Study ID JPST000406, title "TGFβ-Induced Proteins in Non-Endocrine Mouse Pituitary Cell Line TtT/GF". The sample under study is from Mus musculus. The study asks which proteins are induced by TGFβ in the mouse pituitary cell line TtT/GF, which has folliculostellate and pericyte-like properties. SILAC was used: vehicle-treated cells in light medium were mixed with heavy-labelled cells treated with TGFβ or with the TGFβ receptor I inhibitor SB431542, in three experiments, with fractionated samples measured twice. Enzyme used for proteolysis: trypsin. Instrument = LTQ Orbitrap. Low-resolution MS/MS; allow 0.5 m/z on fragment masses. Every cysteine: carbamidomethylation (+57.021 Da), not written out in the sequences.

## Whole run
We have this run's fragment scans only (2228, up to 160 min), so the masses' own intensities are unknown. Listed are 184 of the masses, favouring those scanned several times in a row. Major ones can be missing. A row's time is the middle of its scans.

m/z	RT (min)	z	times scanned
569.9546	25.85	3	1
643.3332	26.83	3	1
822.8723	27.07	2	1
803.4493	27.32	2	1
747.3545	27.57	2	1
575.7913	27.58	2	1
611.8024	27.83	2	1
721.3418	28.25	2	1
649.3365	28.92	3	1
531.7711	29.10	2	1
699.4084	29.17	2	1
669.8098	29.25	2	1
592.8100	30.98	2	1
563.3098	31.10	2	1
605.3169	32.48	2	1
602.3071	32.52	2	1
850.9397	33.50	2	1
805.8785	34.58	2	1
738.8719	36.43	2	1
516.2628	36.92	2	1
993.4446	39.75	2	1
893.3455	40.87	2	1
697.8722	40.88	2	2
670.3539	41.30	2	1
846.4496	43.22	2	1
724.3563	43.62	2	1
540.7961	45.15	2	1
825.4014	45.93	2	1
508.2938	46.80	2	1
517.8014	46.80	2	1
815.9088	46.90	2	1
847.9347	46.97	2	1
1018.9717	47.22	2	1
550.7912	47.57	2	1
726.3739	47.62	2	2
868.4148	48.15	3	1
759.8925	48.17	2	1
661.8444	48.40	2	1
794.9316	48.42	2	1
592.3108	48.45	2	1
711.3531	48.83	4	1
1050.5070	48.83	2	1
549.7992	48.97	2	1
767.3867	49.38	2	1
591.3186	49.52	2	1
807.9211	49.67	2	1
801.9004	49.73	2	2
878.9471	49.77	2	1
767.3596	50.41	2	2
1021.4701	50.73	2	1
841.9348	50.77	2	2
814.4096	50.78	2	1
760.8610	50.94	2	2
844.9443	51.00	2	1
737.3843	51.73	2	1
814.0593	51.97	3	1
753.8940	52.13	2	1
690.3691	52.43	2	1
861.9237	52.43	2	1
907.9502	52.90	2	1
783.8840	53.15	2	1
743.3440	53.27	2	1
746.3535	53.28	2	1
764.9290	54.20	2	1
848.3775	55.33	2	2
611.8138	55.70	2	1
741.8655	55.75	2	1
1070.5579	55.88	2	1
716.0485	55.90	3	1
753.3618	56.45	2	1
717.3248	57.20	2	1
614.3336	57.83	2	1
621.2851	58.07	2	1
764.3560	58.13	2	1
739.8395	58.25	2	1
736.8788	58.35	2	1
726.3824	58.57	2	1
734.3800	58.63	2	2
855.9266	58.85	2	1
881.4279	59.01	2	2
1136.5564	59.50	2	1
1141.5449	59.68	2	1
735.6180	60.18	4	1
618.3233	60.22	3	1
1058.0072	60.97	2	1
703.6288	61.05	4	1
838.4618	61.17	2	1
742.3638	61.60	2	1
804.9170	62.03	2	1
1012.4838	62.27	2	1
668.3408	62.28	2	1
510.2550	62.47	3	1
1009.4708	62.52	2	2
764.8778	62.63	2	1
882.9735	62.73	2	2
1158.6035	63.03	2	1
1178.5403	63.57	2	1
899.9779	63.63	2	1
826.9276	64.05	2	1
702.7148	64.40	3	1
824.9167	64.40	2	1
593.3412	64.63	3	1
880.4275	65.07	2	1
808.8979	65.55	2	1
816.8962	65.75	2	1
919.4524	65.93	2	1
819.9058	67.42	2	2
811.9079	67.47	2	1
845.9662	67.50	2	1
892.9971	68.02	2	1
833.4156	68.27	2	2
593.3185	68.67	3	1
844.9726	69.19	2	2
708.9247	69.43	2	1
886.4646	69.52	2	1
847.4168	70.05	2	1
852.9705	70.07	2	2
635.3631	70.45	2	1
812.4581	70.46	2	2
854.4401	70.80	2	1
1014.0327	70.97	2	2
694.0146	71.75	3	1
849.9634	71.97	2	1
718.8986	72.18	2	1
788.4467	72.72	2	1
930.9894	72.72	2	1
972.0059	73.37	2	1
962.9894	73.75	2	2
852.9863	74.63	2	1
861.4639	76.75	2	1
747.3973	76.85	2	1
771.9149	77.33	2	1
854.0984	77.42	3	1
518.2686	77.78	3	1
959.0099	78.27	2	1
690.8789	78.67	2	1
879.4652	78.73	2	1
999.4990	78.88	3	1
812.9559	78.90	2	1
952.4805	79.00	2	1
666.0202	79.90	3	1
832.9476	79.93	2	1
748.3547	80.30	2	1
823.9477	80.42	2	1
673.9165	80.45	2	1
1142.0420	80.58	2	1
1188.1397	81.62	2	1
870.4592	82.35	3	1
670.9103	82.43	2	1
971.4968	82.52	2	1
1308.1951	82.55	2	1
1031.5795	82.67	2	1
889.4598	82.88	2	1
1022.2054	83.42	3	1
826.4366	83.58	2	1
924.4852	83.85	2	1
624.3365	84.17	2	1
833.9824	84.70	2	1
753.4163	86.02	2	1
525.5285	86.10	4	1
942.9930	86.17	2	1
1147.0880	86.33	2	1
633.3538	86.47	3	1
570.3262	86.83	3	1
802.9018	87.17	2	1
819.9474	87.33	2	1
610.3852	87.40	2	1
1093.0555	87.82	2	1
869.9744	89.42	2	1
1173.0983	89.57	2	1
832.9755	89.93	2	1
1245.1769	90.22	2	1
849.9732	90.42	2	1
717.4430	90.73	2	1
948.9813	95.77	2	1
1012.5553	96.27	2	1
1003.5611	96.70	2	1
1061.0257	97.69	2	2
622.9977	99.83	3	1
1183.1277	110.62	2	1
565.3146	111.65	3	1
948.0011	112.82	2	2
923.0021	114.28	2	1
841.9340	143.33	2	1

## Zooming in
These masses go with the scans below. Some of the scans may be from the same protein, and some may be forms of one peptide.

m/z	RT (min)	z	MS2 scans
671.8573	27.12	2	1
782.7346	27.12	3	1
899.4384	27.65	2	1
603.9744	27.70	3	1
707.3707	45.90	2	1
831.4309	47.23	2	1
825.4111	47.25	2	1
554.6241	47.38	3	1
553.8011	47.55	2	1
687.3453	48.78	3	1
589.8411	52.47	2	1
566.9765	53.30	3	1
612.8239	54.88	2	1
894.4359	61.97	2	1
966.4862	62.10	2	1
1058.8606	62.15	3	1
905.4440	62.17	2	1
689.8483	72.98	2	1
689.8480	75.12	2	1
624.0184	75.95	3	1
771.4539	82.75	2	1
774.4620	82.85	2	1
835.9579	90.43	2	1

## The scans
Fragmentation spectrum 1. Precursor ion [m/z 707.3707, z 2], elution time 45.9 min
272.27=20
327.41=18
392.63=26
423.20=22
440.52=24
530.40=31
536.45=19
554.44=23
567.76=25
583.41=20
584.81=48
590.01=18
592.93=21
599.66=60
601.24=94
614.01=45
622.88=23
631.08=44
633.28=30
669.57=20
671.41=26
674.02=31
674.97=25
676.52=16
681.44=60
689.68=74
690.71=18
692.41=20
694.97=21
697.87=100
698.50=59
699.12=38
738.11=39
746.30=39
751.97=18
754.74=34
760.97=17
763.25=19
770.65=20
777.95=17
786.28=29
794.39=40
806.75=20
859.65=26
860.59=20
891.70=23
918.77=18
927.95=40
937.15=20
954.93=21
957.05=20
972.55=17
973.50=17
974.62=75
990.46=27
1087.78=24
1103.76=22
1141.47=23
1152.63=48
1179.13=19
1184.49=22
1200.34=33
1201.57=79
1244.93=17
Ion assignments: 530.40 (y_4), 974.62 (y_8), 1087.78 (y_9 +L), 1201.57 (y_10 +N), 601.24 (y_10^2), 327.41 (b_3 +VIN), 440.52 (b_4 +L), 554.44 (b_5 +N), 669.57 (b_6 +D), 423.20 (b_4-NH3), 536.45 (b_5-H2O), 698.50 (prec-H2O^2)
Candidate: VINLNDNTFTEK(+6), probability 0.99

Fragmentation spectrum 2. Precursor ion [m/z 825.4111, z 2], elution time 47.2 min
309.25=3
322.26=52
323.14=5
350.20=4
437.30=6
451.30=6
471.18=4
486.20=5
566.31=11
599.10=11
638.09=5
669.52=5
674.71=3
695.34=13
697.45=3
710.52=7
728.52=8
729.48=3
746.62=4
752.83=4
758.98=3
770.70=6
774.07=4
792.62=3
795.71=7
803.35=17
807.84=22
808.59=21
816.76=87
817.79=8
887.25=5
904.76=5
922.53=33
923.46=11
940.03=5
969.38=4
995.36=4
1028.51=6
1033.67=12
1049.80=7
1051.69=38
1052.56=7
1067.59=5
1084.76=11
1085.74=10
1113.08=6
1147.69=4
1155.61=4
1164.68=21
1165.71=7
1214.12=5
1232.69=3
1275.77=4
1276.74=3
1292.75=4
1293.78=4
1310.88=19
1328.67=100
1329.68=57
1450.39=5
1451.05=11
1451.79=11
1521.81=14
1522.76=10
Ion assignments: 322.26 (y_2 +FR), 437.30 (y_3 +D), 566.31 (y_4 +E), 695.34 (y_5 +E), 808.59 (y_6 +I), 922.53 (y_7 +N), 1051.69 (y_8 +E), 1164.68 (y_9 +I), 1292.75 (y_10 +Q), 697.45 (y_11^2 +T), 1451.05 (y_12 +G), 1521.81 (y_13 +A), 486.20 (b_5), 728.52 (b_7 +IE), 1084.76 (b_10 +NIE), 1328.67 (b_12 +ED), 1033.67 (y_8-H2O), 1147.69 (y_9-NH3), 1275.77 (y_10-NH3), 710.52 (b_7-H2O), 1067.59 (b_10-NH3), 1310.88 (b_12-H2O), 816.76 (prec-H2O^2), 729.48 (b_7 M+1), 923.46 (y_7 M+1), 1052.56 (y_8 M+1), 1165.71 (y_9 M+1), 1276.74 (y_10-NH3 M+1), 1293.78 (y_10 M+1), 1329.68 (b_12 M+1), 1522.76 (y_13 M+1)
Candidate: KAGTQIENIEEDFR, probability 0.99

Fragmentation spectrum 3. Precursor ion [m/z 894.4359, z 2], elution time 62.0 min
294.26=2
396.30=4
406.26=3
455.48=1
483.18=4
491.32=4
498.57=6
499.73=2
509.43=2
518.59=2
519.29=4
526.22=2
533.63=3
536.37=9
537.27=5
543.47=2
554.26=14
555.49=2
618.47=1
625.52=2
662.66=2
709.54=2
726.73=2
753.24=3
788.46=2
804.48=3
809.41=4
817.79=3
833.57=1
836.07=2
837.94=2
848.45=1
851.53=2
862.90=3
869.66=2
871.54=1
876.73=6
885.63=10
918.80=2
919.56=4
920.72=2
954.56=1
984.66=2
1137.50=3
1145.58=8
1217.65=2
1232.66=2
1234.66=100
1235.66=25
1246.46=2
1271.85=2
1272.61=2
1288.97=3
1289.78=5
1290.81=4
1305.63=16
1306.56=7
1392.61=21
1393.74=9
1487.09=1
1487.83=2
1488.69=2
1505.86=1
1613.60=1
Ion assignments: 543.47 (y_5), 804.48 (y_7 +FN), 919.56 (y_8 +D), 1137.50 (y_10 +SM), 1234.66 (y_11 +P), 1305.63 (y_12 +A), 1392.61 (y_13 +S), 396.30 (b_4), 483.18 (b_5 +S), 554.26 (b_6 +A), 869.66 (b_9 +PSM), 984.66 (b_10 +D), 1488.69 (y_14-NH3), 536.37 (b_6-H2O), 885.63 (prec-H2O^2), 920.72 (y_8 M+1), 1235.66 (y_11 M+1), 1306.56 (y_12 M+1), 1393.74 (y_13 M+1)
Candidate: GPQISAPSMDFNLEGPK, probability 0.99

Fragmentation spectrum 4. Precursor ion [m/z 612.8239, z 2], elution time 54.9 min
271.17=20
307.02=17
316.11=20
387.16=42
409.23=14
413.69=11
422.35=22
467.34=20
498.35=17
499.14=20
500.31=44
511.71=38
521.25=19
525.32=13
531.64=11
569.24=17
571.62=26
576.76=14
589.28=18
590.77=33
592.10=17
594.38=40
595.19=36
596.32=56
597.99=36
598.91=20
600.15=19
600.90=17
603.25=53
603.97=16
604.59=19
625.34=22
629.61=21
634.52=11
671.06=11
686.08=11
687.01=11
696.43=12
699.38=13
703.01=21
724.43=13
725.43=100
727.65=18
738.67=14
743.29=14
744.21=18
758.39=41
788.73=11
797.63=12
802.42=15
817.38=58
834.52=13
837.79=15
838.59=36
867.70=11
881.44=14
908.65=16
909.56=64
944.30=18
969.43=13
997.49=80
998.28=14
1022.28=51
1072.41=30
Ion assignments: 467.34 (y_3 +WQK(+6)), 596.32 (y_4 +E), 725.43 (y_5 +E), 838.59 (y_6 +I), 909.56 (y_7 +A), 1022.28 (y_8 +L), 511.71 (y_8^2), 316.11 (b_3 +AML), 387.16 (b_4 +A), 500.31 (b_5 +I), 758.39 (b_7 +EE), 944.30 (b_8 +W), 1072.41 (b_9 +Q), 603.97 (prec-H2O^2)
Candidate: AMLAIEEWQK(+6), probability 0.99

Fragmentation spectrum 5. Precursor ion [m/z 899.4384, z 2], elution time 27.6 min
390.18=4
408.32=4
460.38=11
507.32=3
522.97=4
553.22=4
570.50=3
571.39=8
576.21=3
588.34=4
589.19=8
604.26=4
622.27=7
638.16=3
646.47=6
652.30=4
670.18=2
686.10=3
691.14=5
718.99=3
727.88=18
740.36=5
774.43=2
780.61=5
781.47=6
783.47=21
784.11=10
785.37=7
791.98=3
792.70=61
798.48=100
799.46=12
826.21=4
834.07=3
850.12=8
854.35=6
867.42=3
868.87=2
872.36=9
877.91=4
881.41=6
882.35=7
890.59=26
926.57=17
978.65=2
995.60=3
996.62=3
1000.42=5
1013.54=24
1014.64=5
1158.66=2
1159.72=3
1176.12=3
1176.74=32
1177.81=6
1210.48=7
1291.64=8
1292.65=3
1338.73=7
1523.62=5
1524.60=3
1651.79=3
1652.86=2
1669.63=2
Ion assignments: 460.38 (y_4), 588.34 (y_5 +Q), 798.48 (y_7 +PI), 926.57 (y_8 +K), 1013.54 (y_9 +S), 1176.74 (y_10 +Y), 589.19 (y_10^2), 1291.64 (y_11 +D), 646.47 (y_11^2), 727.88 (y_12^2 +Y), 792.70 (y_13^2 +E), 850.12 (y_14^2 +D), 622.27 (b_5), 785.37 (b_6 +Y), 872.36 (b_7 +S), 1000.42 (b_8 +K), 1210.48 (b_10 +PI), 1338.73 (b_11 +Q), 1523.62 (b_13 +GQ), 1651.79 (b_14 +Q), 571.39 (y_5-NH3), 781.47 (y_7-NH3), 995.60 (y_9-H2O), 1158.66 (y_10-H2O), 1159.72 (y_10-NH3), 783.47 (y_13-H2O^2), 604.26 (b_5-H2O), 854.35 (b_7-H2O), 890.59 (prec-H2O^2), 799.46 (y_7 M+1), 1014.64 (y_9 M+1), 1177.81 (y_10 M+1), 1292.65 (y_11 M+1), 1524.60 (b_13 M+1), 1652.86 (b_14 M+1)
Candidate: VDEYDYSKPIQGQQK, probability 0.99

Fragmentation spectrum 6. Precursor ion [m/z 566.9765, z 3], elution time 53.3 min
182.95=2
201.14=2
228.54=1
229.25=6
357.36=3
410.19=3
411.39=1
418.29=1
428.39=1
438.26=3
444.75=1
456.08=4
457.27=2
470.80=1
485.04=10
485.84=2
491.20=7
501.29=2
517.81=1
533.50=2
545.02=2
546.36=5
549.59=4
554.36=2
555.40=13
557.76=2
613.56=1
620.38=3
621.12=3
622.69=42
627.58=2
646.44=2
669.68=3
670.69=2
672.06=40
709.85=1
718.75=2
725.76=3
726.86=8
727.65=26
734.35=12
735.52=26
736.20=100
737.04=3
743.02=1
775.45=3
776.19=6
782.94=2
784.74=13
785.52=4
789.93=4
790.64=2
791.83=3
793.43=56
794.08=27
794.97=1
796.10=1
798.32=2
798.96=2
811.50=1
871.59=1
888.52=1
Ion assignments: 646.44 (y_5), 775.45 (y_6 +E), 501.29 (y_8^2 +LL), 622.69 (y_10^2 +NQ), 672.06 (y_11^2 +V), 736.20 (y_12^2 +Q), 793.43 (y_13^2 +D), 229.25 (b_2 +ID), 357.36 (b_3 +Q), 726.86 (y_12-H2O^2), 485.04 (y_12-H2O^3), 784.74 (y_13-H2O^2), 438.26 (b_4-H2O)
Candidate: IDQVNQLLELDHQK(+6), probability 0.99

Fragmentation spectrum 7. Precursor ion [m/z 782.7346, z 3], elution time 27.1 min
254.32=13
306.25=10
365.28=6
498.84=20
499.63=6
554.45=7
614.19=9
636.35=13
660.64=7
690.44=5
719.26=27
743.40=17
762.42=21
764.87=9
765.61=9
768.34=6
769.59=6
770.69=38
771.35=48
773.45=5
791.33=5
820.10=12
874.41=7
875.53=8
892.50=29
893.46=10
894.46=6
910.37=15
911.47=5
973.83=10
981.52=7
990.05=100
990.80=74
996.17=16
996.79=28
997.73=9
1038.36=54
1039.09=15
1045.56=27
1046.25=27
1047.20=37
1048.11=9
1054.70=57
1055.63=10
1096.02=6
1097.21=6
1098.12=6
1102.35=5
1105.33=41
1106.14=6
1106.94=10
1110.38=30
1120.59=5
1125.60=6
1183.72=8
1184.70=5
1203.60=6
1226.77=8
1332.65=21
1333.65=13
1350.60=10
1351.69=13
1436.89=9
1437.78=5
Ion assignments: 254.32 (y_2 +TK(+6)), 636.35 (y_6), 770.69 (y_7 +K(+6)), 996.79 (y_9 +PE), 498.84 (y_9^2), 1125.60 (y_10 +E), 1226.77 (y_11 +T), 614.19 (y_11^2), 1436.89 (y_13 +PL), 719.26 (y_13^2), 820.10 (y_15^2 +TT), 990.05 (y_18^2 +PNE), 660.64 (y_18^3), 1054.70 (y_19^2 +E), 1105.33 (y_20^2 +T), 910.37 (b_8), 1120.59 (b_10 +PL), 1350.60 (b_12 +TE), 1047.20 (b_19^2), 365.28 (y_3-H2O), 554.45 (y_10-H2O^2), 1045.56 (y_19-H2O^2), 1096.02 (y_20-H2O^2), 690.44 (b_6-H2O), 791.33 (b_7-H2O), 892.50 (b_8-H2O), 1203.60 (b_11-H2O), 1332.65 (b_12-H2O), 973.83 (b_18-H2O^2), 1038.36 (b_19-H2O^2), 875.53 (b_16-H2O^2 or y_16-H2O^2), 911.47 (b_8 M+1), 997.73 (y_9 M+1), 1333.65 (b_12-H2O M+1), 1437.78 (y_13 M+1)
Candidate: HTEPNETTPLTEPEK(+6)GPVETK(+6), probability 0.99

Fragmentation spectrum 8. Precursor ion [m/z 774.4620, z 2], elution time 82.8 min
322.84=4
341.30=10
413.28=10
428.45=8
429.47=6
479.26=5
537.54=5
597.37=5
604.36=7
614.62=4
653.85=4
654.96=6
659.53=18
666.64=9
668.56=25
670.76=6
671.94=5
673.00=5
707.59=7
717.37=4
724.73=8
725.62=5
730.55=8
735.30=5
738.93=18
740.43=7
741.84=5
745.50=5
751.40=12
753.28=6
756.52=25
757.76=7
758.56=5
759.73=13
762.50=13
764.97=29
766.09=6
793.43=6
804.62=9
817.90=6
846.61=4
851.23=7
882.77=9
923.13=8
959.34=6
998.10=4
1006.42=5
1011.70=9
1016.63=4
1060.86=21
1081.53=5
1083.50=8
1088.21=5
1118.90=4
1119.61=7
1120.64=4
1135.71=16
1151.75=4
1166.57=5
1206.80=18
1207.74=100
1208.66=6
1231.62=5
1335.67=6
Ion assignments: 413.28 (y_3 +LFK(+6)), 597.37 (y_5 +AI), 882.77 (y_8 +GEV), 1011.70 (y_9 +E), 1207.74 (y_11 +PV), 668.56 (y_12^2 +Q), 341.30 (b_3 +VLQ), 537.54 (b_5 +PV), 666.64 (b_6 +E), 1135.71 (b_11), 659.53 (y_12-H2O^2), 1208.66 (y_11 M+1)
Candidate: VLQPVEGEVAILFK(+6), probability 0.99

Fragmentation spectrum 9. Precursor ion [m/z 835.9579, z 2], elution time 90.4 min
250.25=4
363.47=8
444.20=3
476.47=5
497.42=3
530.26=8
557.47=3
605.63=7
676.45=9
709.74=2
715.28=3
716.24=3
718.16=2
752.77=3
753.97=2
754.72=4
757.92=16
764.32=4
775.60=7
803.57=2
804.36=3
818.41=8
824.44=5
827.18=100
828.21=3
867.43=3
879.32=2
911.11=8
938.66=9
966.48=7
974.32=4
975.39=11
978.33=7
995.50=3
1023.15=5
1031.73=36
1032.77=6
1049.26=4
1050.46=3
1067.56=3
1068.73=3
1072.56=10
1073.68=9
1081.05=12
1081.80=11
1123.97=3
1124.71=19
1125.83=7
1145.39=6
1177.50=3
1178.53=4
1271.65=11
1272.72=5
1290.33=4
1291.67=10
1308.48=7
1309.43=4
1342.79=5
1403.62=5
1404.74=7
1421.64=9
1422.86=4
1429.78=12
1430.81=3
Ion assignments: 250.25 (y_2 +PK(+6)), 363.47 (y_3 +L), 476.47 (y_4 +I), 676.45 (y_6 +AE), 775.60 (y_7 +V), 938.66 (y_8 +Y), 1067.56 (y_9 +E), 1124.71 (y_10 +G), 1271.65 (y_11 +F), 1342.79 (y_12 +A), 1429.78 (y_13 +S), 995.50 (b_9), 1308.48 (b_12 +AEI), 1421.64 (b_13 +L), 530.26 (b_5-NH3), 879.32 (b_8-NH3), 978.33 (b_9-NH3), 1177.50 (b_11-H2O), 1178.53 (b_11-NH3), 1291.67 (b_12-NH3), 1403.62 (b_13-H2O), 1404.74 (b_13-NH3), 827.18 (prec-H2O^2), 1068.73 (y_9 M+1), 1125.83 (y_10 M+1), 1272.72 (y_11 M+1), 1309.43 (b_12 M+1), 1430.81 (y_13 M+1)
Candidate: QLSAFGEYVAEILPK(+6), probability 0.99

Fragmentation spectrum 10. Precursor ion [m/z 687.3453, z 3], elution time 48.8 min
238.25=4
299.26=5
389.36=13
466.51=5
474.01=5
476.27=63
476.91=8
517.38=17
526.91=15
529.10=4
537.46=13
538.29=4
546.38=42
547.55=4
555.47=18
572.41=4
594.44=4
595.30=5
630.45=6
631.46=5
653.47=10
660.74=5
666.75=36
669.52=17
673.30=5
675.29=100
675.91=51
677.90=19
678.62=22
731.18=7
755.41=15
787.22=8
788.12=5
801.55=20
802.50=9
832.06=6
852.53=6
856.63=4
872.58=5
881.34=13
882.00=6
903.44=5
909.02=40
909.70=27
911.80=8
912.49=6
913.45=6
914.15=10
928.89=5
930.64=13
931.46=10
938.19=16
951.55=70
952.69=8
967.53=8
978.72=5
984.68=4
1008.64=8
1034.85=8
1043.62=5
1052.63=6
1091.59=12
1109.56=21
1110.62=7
Ion assignments: 238.25 (y_2 +GR(+6)), 466.51 (y_4 +DI), 755.41 (y_6 +CE), 951.55 (y_8 +PV), 476.27 (y_8^2), 1052.63 (y_9 +T), 526.91 (y_9^2), 832.06 (y_15^2), 881.34 (y_16^2 +V), 938.19 (y_17^2 +L), 299.26 (b_3 +NAL), 1008.64 (b_10), 1109.56 (b_11 +T), 555.47 (b_11^2), 653.47 (b_13^2 +PV), 1091.59 (b_11-H2O), 546.38 (b_11-H2O^2), 952.69 (y_8 M+1), 1110.62 (b_11 M+1)
Candidate: NALVSHLDGTTPVCEDIGR(+6), probability 0.99

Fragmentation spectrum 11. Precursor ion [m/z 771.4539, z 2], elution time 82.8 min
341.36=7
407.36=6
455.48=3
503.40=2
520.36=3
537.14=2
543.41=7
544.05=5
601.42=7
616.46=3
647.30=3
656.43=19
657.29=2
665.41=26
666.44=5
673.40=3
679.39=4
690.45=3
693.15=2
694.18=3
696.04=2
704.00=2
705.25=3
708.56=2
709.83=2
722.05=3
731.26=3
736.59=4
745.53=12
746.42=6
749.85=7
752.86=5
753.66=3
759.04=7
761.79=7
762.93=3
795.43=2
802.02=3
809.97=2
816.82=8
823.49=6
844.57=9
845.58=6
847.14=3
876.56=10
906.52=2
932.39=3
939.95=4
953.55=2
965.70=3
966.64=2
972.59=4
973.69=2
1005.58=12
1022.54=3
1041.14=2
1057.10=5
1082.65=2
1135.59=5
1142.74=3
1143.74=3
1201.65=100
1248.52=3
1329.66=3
Compared with scan 8, the neutral mass is about 6.02 Da lighter. Recurring here: scan 8's b_3 and b_11. Shifted by that mass, divided by the ion's charge: scan 8's y_3 to 407.36, y_8 to 876.56, y_9 to 1005.58, y_11 to 1201.65, y_12^2 to 665.41.
Ion assignments: 407.36 (y_3 +LFK), 690.45 (y_6 +VAI), 876.56 (y_8 +GE), 1005.58 (y_9 +E), 1201.65 (y_11 +PV), 1329.66 (y_12 +Q), 665.41 (y_12^2), 341.36 (b_3 +VLQ), 1022.54 (b_10), 1135.59 (b_11 +I), 503.40 (y_4-NH3), 673.40 (y_6-NH3), 656.43 (y_12-H2O^2)
Candidate: VLQPVEGEVAILFK, probability 0.99

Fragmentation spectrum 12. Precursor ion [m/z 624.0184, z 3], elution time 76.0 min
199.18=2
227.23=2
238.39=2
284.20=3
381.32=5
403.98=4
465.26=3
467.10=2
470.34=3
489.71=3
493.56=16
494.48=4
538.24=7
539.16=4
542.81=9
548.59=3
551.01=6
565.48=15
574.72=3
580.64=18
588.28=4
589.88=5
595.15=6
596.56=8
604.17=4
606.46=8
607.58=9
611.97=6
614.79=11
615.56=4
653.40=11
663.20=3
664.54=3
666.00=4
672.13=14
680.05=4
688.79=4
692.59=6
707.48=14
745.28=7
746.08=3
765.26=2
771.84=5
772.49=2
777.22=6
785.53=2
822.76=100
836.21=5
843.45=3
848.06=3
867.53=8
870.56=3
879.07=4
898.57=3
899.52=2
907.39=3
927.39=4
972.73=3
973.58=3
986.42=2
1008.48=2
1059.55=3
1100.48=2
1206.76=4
Ion assignments: 381.32 (y_3 +AER(+6)), 565.48 (y_5 +AL), 664.54 (y_6 +V), 493.56 (y_9^2 +AHL), 551.01 (y_10^2 +D), 607.58 (y_11^2 +I), 672.13 (y_12^2 +E), 707.48 (y_13^2 +A), 822.76 (y_15^2 +TE), 879.07 (y_16^2 +L), 227.23 (b_2 +IL), 1206.76 (b_11), 604.17 (b_11^2), 653.40 (b_12^2 +V), 580.64 (y_16-H2O^3), 199.18 (a_2)
Candidate: ILTEAEIDAHLVALAER(+6), probability 0.99

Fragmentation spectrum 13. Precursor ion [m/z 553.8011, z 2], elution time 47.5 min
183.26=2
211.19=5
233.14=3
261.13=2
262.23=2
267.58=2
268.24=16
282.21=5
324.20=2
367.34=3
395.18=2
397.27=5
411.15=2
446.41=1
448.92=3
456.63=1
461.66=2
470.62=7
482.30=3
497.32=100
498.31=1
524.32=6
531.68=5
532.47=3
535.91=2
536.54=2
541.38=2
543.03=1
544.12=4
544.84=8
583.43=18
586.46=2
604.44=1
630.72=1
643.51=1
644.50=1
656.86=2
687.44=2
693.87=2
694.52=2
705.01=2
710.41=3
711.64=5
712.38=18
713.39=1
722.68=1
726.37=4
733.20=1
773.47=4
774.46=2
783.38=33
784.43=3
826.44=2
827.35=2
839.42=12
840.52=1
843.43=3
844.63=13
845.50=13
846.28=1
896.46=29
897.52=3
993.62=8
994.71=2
Ion assignments: 268.24 (y_2 +SR(+6)), 397.27 (y_3 +E), 583.43 (y_4 +W), 712.38 (y_5 +E), 783.38 (y_6 +A), 896.46 (y_7 +L), 448.92 (y_7^2), 993.62 (y_8 +P), 497.32 (y_8^2), 211.19 (b_2 +IP), 395.18 (b_4 +LA), 524.32 (b_5 +E), 710.41 (b_6 +W), 839.42 (b_7 +E), 367.34 (a_4), 544.84 (prec-H2O^2), 713.39 (y_5 M+1), 784.43 (y_6 M+1), 840.52 (b_7 M+1), 897.52 (y_7 M+1), 994.71 (y_8 M+1)
Candidate: IPLAEWESR(+6), probability 0.99

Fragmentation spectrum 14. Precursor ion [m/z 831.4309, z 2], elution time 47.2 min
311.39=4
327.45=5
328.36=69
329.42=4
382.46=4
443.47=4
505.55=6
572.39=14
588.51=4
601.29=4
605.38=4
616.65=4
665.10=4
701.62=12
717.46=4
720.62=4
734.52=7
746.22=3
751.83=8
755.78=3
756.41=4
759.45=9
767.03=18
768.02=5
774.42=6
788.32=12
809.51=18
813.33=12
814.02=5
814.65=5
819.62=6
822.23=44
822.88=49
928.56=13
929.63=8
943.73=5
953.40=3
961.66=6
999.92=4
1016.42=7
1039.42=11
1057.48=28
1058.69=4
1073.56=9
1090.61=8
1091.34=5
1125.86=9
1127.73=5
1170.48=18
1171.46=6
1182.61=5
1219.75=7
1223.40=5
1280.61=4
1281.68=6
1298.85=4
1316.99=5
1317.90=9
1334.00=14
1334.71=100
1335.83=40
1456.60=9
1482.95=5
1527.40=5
Ion assignments: 328.36 (y_2 +FR(+6)), 443.47 (y_3 +D), 572.39 (y_4 +E), 701.62 (y_5 +E), 814.65 (y_6 +I), 928.56 (y_7 +N), 1057.48 (y_8 +E), 1170.48 (y_9 +I), 1298.85 (y_10 +Q), 1456.60 (y_12 +GT), 605.38 (b_6), 734.52 (b_7 +E), 961.66 (b_9 +NI), 1090.61 (b_10 +E), 1219.75 (b_11 +E), 1334.71 (b_12 +D), 311.39 (y_2-NH3), 1039.42 (y_8-H2O), 1280.61 (y_10-H2O), 1281.68 (y_10-NH3), 588.51 (b_6-NH3), 717.46 (b_7-NH3), 943.73 (b_9-H2O), 1073.56 (b_10-NH3), 822.88 (prec-H2O^2), 929.63 (y_7 M+1), 1171.46 (y_9 M+1), 1335.83 (b_12 M+1)
Candidate: K(+6)AGTQIENIEEDFR(+6), probability 0.99

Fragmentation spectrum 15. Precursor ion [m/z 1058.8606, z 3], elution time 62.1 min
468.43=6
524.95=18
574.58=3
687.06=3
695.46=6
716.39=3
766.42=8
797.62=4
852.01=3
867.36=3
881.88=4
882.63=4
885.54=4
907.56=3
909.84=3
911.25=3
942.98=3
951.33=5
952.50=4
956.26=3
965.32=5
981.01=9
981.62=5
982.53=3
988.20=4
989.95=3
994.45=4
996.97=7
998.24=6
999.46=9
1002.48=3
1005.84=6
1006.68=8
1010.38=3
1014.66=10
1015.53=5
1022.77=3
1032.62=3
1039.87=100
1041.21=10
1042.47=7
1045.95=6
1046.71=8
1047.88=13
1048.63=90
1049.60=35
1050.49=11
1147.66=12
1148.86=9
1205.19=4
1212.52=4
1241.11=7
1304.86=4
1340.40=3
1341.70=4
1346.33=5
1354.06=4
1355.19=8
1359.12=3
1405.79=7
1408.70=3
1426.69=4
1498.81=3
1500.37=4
Ion assignments: 468.43 (y_3 +TWR(+6)), 695.46 (y_5 +QV), 766.42 (y_6 +A), 1048.63 (y_9 +PGQ), 524.95 (y_9^2), 1147.66 (y_10 +V), 1212.52 (b_12), 1426.69 (b_14 +TL), 1014.66 (b_19^2), 1205.19 (b_23^2), 1304.86 (b_25^2 +AQ), 1408.70 (b_14-H2O), 999.46 (a_10), 1049.60 (y_9 M+1), 1148.86 (y_10 M+1)
Candidate: IESSSSHVAEGQTLDLNCVVPGQAQVTWR(+6), probability 0.90

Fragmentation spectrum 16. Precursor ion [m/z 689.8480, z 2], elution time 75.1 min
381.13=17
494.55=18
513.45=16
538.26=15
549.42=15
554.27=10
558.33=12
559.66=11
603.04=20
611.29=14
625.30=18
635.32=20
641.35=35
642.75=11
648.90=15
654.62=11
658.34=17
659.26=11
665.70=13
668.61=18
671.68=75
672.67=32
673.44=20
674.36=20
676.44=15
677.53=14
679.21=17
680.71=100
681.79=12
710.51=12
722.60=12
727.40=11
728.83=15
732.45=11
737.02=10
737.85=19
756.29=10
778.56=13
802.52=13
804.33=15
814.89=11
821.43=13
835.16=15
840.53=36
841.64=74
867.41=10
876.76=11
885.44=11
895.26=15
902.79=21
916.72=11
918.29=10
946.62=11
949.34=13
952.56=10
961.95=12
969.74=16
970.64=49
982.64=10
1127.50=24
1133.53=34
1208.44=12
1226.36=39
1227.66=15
Ion assignments: 641.35 (y_5), 841.64 (y_7 +SL), 970.64 (y_8 +E), 1133.53 (y_9 +Y), 603.04 (y_10^2 +A), 538.26 (b_5), 625.30 (b_6 +S), 885.44 (b_8 +LM(ox)), 1127.50 (b_10 +EI), 1226.36 (b_11 +V), 952.56 (y_8-H2O), 867.41 (b_8-H2O), 381.13 (a_4), 680.71 (prec-H2O^2)
Candidate: SSAYESLM(ox)EIVK(+6), probability 0.99

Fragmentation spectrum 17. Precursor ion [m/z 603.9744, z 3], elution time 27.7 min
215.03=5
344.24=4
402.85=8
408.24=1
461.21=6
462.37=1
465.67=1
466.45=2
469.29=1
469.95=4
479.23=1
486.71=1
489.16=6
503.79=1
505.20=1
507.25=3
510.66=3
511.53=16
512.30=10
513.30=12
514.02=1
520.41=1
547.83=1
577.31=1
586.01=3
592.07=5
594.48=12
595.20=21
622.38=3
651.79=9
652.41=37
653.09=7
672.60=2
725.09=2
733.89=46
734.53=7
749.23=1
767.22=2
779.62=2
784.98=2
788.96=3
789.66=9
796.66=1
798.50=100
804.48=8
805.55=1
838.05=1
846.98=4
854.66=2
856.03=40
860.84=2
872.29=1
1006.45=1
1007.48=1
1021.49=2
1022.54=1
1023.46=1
Against scan 5, this peptide measures about 12.04 Da heavier. Recurring here: scan 5's b_5. Shifted by that mass, divided by the ion's charge: scan 5's y_10^2 to 595.20, y_11^2 to 652.41, y_12^2 to 733.89, y_13^2 to 798.50, y_14^2 to 856.03.
Ion assignments: 466.45 (y_4), 594.48 (y_5 +Q), 804.48 (y_7 +PI), 402.85 (y_7^2), 469.95 (y_8^2 +K(+6)), 513.30 (y_9^2 +S), 595.20 (y_10^2 +Y), 652.41 (y_11^2 +D), 733.89 (y_12^2 +Y), 798.50 (y_13^2 +E), 856.03 (y_14^2 +D), 215.03 (b_2 +VD), 344.24 (b_3 +E), 507.25 (b_4 +Y), 622.38 (b_5 +D), 586.01 (y_10-H2O^2), 789.66 (y_13-H2O^2), 846.98 (y_14-H2O^2), 489.16 (b_4-H2O), 805.55 (y_7 M+1)
Candidate: VDEYDYSK(+6)PIQGQQK(+6), probability 0.99

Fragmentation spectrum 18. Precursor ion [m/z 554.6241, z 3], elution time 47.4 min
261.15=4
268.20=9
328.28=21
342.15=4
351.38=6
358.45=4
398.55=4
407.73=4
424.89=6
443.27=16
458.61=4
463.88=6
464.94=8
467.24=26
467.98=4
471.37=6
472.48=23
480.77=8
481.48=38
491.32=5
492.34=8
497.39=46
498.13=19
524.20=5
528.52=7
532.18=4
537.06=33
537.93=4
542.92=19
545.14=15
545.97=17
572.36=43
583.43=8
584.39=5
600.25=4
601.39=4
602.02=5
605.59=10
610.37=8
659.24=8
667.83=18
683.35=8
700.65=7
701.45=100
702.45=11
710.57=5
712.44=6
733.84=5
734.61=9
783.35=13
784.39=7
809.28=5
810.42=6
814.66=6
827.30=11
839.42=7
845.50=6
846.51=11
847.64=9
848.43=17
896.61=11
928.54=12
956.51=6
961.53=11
The same neutral mass as scan 14, in a different charge state and at about the same time. The peaks in common include that scan's b_6, b_7, b_9, y_2, y_3, y_4, y_5 and y_7.
Ion assignments: 328.28 (y_2 +FR(+6)), 443.27 (y_3 +D), 572.36 (y_4 +E), 701.45 (y_5 +E), 928.54 (y_7 +NI), 464.94 (y_7^2), 700.65 (y_11^2), 492.34 (b_5), 605.59 (b_6 +I), 734.61 (b_7 +E), 848.43 (b_8 +N), 424.89 (b_8^2), 961.53 (b_9 +I), 481.48 (b_9^2), 545.97 (b_10^2 +E), 610.37 (b_11^2 +E), 667.83 (b_12^2 +D), 683.35 (y_5-H2O), 472.48 (b_9-H2O^2), 537.06 (b_10-H2O^2), 702.45 (y_5 M+1)
Candidate: K(+6)AGTQIENIEEDFR(+6), probability 0.99

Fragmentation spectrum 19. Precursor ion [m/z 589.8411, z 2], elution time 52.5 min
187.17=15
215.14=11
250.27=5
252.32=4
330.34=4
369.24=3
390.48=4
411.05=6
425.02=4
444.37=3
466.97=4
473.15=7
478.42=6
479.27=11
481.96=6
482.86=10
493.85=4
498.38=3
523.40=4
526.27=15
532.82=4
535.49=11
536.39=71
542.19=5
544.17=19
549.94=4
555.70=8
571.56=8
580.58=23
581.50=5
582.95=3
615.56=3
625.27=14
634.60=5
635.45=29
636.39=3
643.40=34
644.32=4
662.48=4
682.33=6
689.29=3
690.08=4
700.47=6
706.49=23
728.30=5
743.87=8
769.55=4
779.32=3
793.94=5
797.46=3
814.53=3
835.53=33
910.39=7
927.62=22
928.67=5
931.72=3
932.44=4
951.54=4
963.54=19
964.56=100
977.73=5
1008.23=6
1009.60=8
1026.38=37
Ion assignments: 252.32 (y_2 +VK(+6)), 479.27 (y_4 +NI), 536.39 (y_5 +G), 635.45 (y_6 +V), 706.49 (y_7 +A), 835.53 (y_8 +E), 964.56 (y_9 +E), 482.86 (y_9^2), 215.14 (b_2 +TL), 473.15 (b_4 +EE), 544.17 (b_5 +A), 643.40 (b_6 +V), 700.47 (b_7 +G), 814.53 (b_8 +N), 927.62 (b_9 +I), 1026.38 (b_10 +V), 526.27 (b_5-H2O), 625.27 (b_6-H2O), 682.33 (b_7-H2O), 797.46 (b_8-NH3), 910.39 (b_9-NH3), 1009.60 (b_10-NH3), 187.17 (a_2), 636.39 (y_6 M+1), 644.32 (b_6 M+1), 928.67 (b_9 M+1)
Candidate: TLEEAVGNIVK(+6), probability 0.99

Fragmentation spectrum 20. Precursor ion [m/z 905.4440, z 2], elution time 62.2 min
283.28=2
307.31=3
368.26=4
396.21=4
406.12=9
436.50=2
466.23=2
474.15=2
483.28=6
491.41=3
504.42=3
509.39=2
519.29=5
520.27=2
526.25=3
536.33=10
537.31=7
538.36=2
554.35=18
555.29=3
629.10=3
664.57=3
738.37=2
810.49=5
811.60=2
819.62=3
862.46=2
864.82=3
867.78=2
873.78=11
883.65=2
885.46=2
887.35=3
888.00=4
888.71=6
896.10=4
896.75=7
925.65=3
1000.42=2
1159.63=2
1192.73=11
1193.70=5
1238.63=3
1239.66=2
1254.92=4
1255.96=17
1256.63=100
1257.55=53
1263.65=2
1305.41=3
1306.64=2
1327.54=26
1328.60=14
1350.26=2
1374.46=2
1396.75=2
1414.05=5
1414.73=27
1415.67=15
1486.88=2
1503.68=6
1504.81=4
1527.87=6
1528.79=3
Compared with scan 3, the neutral mass is about 22.02 Da heavier. Shared peaks include that scan's b_4, b_5 and b_6. Shifted by that mass: that scan's y_11 to 1256.63, y_12 to 1327.54, y_13 to 1414.73.
Ion assignments: 307.31 (y_3 +GPK(+6)), 810.49 (y_7), 925.65 (y_8 +D), 1256.63 (y_11 +PSM(ox)), 1327.54 (y_12 +A), 664.57 (y_12^2), 1414.73 (y_13 +S), 1527.87 (y_14 +I), 396.21 (b_4), 483.28 (b_5 +S), 554.35 (b_6 +A), 738.37 (b_8 +PS), 885.46 (b_9 +M(ox)), 1000.42 (b_10 +D), 1503.68 (b_14), 1238.63 (y_11-H2O), 1396.75 (y_13-H2O), 466.23 (b_5-NH3), 536.33 (b_6-H2O), 368.26 (a_4), 526.25 (a_6), 555.29 (b_6 M+1), 811.60 (y_7 M+1), 1257.55 (y_11 M+1), 1328.60 (y_12 M+1), 1415.67 (y_13 M+1), 1504.81 (b_14 M+1), 1528.79 (y_14 M+1)
Candidate: GPQISAPSM(ox)DFNLEGPK(+6), probability 0.98

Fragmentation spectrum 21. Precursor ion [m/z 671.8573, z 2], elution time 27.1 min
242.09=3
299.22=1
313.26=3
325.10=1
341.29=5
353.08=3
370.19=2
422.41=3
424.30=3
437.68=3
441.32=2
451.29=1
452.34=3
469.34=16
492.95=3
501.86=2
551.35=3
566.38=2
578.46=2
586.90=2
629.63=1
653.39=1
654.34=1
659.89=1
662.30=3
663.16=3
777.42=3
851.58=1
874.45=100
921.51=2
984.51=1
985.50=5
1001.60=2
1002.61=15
Ion assignments: 422.41 (y_4), 551.35 (y_5 +E), 777.42 (y_7 +PE), 874.45 (y_8 +P), 437.68 (y_8^2), 1002.61 (y_9 +Q), 501.86 (y_9^2), 586.90 (y_11^2 +AV), 242.09 (b_3 +VAA), 341.29 (b_4 +V), 469.34 (b_5 +Q), 566.38 (b_6 +P), 921.51 (b_9 +PEE), 662.30 (y_6-H2O), 984.51 (y_9-H2O), 985.50 (y_9-NH3), 451.29 (b_5-H2O), 452.34 (b_5-NH3), 313.26 (a_4), 441.32 (a_5)
Candidate: VAAVQPPEEGPSR(+6), probability 0.99

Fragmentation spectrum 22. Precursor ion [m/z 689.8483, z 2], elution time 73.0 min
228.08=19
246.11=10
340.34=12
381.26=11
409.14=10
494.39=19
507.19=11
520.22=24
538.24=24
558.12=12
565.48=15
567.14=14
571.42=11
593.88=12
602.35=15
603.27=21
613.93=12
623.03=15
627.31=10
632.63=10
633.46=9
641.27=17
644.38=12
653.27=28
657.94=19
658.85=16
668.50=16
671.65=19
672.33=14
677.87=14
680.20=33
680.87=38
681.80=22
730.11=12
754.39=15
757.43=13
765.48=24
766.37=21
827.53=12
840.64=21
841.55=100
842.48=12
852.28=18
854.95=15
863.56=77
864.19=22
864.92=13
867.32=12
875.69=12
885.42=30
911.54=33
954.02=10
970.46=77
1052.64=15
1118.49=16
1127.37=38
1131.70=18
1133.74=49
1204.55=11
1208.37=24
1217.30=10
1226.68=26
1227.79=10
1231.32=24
The same precursor as scan 16, but 2 min earlier. The peaks in common include scan 16's b_5, b_8, b_11, y_5, y_7, y_8 and y_9.
Ion assignments: 494.39 (y_4), 641.27 (y_5 +M(ox)), 754.39 (y_6 +L), 841.55 (y_7 +S), 970.46 (y_8 +E), 1133.74 (y_9 +Y), 1204.55 (y_10 +A), 246.11 (b_3 +SSA), 409.14 (b_4 +Y), 538.24 (b_5 +E), 885.42 (b_8 +SLM(ox)), 1226.68 (b_11 +EIV), 228.08 (b_3-H2O), 520.22 (b_5-H2O), 867.32 (b_8-H2O), 381.26 (a_4), 680.87 (prec-H2O^2), 842.48 (y_7 M+1), 1227.79 (b_11 M+1)
Candidate: SSAYESLM(ox)EIVK(+6), probability 0.99

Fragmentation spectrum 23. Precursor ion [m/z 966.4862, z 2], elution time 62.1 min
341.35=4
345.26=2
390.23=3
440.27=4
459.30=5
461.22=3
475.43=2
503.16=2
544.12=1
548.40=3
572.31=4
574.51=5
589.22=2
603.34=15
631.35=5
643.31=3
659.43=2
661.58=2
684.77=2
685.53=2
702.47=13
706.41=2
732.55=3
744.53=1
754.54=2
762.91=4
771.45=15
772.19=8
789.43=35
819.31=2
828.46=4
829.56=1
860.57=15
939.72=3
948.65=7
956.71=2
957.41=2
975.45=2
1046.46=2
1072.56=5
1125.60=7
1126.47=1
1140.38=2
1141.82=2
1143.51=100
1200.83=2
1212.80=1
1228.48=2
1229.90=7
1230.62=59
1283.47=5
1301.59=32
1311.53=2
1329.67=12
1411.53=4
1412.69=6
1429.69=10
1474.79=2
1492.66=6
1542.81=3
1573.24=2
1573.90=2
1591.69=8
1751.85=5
Ion assignments: 341.35 (y_2 +CR(+6)), 440.27 (y_3 +V), 603.34 (y_4 +Y), 732.55 (y_5 +E), 860.57 (y_7 +AG), 975.45 (y_8 +D), 1143.51 (y_10 +PA), 572.31 (y_10^2), 1230.62 (y_11 +S), 1301.59 (y_12 +A), 1429.69 (y_13 +Q), 1542.81 (y_14 +L), 772.19 (y_14^2), 828.46 (y_15^2 +I), 390.23 (b_3 +LYI), 631.35 (b_5 +LQ), 702.47 (b_6 +A), 1072.56 (b_10), 1329.67 (b_13 +AGE), 1492.66 (b_14 +Y), 1591.69 (b_15 +V), 1751.85 (b_16 +C), 1412.69 (y_13-NH3), 762.91 (y_14-H2O^2), 771.45 (b_7-H2O), 1573.90 (b_15-H2O), 789.43 (b_7 or y_6)
Candidate: LYILQASPADAGEYVCR(+6), probability 0.99

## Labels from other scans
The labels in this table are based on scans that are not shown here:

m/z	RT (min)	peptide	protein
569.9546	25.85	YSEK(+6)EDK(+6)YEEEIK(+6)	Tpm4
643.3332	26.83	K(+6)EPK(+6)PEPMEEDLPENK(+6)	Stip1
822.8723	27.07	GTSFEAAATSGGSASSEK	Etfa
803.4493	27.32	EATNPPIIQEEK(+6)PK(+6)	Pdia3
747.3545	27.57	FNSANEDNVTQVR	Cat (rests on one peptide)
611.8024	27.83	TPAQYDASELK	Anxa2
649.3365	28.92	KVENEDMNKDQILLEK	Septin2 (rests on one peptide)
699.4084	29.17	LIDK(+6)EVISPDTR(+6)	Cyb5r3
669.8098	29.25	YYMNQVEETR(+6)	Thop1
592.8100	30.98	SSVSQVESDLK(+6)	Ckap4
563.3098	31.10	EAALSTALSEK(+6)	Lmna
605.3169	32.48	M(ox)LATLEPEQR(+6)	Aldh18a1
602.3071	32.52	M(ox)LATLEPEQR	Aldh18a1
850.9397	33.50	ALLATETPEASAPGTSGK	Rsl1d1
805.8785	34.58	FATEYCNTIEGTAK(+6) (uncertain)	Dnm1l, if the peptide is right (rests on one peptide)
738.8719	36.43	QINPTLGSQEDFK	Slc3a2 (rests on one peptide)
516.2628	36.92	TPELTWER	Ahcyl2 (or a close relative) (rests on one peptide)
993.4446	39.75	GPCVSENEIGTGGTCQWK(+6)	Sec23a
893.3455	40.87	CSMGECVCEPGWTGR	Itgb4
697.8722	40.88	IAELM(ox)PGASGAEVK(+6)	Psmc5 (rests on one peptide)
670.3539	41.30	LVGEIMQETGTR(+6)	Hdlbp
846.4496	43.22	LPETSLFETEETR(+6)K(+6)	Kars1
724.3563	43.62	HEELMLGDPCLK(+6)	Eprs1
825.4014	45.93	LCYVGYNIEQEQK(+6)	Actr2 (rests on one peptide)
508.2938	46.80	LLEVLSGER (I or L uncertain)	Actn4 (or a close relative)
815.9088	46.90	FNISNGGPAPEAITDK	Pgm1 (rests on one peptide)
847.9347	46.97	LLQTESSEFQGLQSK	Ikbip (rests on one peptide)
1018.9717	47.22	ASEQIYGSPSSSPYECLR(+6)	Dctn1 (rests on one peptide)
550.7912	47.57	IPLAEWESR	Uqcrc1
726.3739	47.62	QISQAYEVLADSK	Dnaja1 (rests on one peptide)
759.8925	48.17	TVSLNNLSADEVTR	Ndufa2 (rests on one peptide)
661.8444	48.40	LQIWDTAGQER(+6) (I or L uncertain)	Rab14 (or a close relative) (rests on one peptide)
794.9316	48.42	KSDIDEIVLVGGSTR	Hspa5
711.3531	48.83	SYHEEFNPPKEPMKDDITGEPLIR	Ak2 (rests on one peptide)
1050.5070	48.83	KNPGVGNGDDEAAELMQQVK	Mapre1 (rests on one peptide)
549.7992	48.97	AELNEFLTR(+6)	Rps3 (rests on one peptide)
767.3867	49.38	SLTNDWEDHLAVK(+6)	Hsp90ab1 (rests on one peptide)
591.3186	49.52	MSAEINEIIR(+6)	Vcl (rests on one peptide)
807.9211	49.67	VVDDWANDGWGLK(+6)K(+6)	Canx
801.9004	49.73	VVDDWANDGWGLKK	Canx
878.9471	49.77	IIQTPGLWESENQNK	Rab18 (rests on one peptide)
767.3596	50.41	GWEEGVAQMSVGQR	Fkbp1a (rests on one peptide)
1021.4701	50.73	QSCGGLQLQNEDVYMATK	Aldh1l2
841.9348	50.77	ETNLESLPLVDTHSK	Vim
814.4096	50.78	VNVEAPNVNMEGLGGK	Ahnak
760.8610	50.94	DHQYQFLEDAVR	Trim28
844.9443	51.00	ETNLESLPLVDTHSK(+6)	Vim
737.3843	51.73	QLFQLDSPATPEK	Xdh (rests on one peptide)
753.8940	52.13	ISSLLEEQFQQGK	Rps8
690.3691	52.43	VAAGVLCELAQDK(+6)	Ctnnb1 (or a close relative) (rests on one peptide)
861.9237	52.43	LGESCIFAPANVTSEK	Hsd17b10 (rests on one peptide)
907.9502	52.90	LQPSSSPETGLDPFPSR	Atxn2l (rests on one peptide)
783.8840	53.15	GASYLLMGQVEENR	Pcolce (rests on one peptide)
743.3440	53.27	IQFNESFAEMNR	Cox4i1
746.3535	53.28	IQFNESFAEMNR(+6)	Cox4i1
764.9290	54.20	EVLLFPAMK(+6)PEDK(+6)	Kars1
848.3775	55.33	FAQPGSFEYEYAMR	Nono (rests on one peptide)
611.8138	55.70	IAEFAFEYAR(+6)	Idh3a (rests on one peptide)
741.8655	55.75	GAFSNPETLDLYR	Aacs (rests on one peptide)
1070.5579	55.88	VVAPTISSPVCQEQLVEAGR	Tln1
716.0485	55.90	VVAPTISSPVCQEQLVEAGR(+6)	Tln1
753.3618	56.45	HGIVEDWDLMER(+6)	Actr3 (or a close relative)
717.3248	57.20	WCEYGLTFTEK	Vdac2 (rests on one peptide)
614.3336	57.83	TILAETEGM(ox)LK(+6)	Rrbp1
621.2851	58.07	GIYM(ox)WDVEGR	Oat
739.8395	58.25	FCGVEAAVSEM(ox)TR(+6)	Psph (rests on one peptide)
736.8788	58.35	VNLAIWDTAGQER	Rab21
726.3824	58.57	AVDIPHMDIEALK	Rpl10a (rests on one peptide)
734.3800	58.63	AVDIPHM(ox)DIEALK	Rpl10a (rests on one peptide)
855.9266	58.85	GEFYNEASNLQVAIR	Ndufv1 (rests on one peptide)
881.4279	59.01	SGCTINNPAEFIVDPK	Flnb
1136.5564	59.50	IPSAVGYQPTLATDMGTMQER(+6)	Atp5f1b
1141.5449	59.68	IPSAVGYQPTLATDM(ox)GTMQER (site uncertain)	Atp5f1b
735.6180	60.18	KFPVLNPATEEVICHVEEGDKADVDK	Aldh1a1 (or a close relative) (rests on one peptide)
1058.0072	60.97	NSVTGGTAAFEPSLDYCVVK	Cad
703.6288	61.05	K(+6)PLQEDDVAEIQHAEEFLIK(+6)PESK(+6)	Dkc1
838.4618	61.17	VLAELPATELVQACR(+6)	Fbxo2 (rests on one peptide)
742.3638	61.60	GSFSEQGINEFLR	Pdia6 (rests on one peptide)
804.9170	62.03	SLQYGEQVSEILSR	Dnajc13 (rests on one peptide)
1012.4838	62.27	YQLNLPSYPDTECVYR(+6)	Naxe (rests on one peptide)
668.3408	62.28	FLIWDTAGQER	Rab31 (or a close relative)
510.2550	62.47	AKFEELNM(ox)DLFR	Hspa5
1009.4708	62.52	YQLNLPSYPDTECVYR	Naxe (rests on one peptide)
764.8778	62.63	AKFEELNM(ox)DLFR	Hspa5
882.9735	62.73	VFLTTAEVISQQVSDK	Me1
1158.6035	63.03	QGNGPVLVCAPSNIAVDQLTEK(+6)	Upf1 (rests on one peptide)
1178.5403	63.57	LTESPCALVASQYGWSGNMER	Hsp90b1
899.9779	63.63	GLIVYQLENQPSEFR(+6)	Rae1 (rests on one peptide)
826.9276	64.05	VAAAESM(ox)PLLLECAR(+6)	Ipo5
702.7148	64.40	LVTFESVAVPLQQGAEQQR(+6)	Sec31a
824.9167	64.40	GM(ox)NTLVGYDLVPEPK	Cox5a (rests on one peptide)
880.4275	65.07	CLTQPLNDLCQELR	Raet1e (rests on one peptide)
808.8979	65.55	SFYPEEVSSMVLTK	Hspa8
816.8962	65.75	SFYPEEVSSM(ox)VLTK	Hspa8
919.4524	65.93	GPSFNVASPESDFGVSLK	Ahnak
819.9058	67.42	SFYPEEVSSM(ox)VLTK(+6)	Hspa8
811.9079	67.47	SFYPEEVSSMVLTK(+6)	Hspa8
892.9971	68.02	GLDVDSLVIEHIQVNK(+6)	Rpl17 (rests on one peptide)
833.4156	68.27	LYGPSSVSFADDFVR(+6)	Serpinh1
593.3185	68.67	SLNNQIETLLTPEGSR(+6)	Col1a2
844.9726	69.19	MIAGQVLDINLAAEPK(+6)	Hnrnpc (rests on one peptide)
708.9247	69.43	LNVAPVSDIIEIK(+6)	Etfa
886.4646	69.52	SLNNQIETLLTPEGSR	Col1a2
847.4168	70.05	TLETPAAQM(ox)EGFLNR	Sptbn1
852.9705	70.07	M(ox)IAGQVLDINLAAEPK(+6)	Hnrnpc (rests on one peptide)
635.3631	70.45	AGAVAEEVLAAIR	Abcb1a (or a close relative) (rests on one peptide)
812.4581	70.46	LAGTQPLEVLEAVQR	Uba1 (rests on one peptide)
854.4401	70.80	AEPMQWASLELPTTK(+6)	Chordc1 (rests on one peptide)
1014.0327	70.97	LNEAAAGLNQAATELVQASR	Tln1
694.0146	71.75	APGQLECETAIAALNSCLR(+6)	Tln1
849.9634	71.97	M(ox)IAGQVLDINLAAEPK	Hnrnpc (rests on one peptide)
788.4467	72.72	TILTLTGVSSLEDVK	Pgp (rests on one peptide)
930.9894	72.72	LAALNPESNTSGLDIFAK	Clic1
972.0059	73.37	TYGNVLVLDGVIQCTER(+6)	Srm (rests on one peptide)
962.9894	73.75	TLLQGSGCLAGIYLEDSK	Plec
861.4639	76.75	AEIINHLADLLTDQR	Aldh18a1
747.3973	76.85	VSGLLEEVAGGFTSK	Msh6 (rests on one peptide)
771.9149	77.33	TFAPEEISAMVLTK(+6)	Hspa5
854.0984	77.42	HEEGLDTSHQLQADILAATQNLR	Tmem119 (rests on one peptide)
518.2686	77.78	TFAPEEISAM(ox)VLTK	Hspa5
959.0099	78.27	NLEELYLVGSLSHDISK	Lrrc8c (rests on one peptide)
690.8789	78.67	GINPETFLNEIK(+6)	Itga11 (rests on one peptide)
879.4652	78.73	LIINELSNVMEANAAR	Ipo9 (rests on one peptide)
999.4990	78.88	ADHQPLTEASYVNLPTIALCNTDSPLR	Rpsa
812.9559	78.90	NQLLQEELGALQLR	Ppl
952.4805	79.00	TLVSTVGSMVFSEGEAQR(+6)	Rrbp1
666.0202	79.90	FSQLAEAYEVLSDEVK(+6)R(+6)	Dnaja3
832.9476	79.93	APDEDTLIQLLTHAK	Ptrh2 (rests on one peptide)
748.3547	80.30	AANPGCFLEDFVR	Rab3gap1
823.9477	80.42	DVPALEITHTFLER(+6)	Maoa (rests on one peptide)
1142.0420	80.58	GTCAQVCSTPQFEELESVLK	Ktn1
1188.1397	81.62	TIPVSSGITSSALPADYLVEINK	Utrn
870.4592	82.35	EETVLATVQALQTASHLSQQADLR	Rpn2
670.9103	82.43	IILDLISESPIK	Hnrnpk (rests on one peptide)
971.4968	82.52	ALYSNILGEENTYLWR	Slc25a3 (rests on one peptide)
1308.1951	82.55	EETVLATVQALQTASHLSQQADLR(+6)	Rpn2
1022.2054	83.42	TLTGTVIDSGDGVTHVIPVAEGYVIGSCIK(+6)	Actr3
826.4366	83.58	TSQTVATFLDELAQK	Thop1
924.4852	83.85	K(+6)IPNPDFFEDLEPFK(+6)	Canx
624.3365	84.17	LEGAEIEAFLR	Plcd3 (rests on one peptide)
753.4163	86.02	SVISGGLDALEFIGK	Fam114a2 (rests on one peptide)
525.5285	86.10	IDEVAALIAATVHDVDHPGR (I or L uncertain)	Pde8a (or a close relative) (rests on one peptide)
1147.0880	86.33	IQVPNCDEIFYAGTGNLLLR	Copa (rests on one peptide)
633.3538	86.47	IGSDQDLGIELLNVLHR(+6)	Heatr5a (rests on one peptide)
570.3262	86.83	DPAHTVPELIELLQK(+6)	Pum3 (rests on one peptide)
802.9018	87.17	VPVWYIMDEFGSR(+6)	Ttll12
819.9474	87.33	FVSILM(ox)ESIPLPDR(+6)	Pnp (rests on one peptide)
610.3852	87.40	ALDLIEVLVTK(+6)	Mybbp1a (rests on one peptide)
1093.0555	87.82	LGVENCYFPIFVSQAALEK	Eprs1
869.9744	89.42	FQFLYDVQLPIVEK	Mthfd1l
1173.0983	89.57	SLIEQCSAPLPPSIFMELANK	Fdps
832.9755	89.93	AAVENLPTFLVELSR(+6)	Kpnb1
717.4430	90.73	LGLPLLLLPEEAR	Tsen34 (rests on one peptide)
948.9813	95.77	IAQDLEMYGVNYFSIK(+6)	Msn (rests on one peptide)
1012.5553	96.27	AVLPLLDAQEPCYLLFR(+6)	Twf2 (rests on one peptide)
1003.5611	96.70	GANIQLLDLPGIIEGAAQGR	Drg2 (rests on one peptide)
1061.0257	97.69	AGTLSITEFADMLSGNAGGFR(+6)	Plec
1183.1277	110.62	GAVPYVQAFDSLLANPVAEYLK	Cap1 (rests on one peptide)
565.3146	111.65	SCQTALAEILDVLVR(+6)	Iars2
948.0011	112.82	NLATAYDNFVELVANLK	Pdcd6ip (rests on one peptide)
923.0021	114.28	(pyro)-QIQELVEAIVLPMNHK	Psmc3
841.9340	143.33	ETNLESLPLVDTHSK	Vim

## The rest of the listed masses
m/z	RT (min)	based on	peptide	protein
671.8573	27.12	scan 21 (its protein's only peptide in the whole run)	VAAVQPPEEGPSR(+6)	Eif4b (rests on one peptide)
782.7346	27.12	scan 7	HTEPNETTPLTEPEK(+6)GPVETK(+6)	a variant or close relative of Ncam1
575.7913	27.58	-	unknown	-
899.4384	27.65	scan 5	VDEYDYSKPIQGQQK	Sdha
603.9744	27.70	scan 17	VDEYDYSK(+6)PIQGQQK(+6)	Sdha
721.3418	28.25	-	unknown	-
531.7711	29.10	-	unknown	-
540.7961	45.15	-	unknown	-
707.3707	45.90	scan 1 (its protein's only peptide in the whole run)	VINLNDNTFTEK(+6)	Rangap1 (rests on one peptide)
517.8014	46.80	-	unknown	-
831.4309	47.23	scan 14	K(+6)AGTQIENIEEDFR(+6)	Actn1 (or a close relative)
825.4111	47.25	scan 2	KAGTQIENIEEDFR	Actn1 (or a close relative)
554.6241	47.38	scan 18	K(+6)AGTQIENIEEDFR(+6)	Actn1 (or a close relative)
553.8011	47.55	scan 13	IPLAEWESR(+6)	Uqcrc1
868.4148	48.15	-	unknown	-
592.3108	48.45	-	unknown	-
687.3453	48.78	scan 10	NALVSHLDGTTPVCEDIGR(+6)	Uqcrc1
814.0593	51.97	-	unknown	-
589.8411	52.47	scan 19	TLEEAVGNIVK(+6)	Copg1
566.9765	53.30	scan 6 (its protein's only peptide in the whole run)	IDQVNQLLELDHQK(+6)	Cops2 (rests on one peptide)
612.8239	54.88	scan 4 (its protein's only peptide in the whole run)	AMLAIEEWQK(+6)	Ehbp1l1 (rests on one peptide)
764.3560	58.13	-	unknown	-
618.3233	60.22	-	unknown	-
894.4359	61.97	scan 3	GPQISAPSMDFNLEGPK	Ahnak
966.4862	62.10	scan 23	LYILQASPADAGEYVCR(+6)	Hspg2
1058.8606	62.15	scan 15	IESSSSHVAEGQTLDLNCVVPGQAQVTWR(+6)	Hspg2
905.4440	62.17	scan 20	GPQISAPSM(ox)DFNLEGPK(+6)	Ahnak
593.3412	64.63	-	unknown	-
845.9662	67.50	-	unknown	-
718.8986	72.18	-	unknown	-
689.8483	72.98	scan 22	SSAYESLM(ox)EIVK(+6)	Kpnb1
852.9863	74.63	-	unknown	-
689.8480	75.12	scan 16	SSAYESLM(ox)EIVK(+6)	Kpnb1
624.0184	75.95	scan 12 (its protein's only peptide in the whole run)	ILTEAEIDAHLVALAER(+6)	Psma6 (rests on one peptide)
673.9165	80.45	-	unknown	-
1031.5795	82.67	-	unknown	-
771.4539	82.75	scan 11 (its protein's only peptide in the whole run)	VLQPVEGEVAILFK	Alcam (rests on one peptide)
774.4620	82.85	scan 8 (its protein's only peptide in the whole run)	VLQPVEGEVAILFK(+6)	Alcam (rests on one peptide)
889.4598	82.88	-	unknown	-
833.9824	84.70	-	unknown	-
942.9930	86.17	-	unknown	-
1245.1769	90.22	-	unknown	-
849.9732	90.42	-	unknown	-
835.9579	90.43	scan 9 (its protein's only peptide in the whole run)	QLSAFGEYVAEILPK(+6)	Ndufs3 (rests on one peptide)
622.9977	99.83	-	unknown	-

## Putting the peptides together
- Scans 10 and 13: 2 peptides of Cytochrome b-c1 complex subunit 1, mitochondrial (Uqcrc1, Q9CZ13). These scans cover residues 397-415 and 424-432 of its 480 residues.
- Scans 15 and 23: 2 peptides of Basement membrane-specific heparan sulfate proteoglycan core protein (Hspg2, E9PZ16). These scans cover residues 2155-2183 and 2296-2312 of its 4383 residues.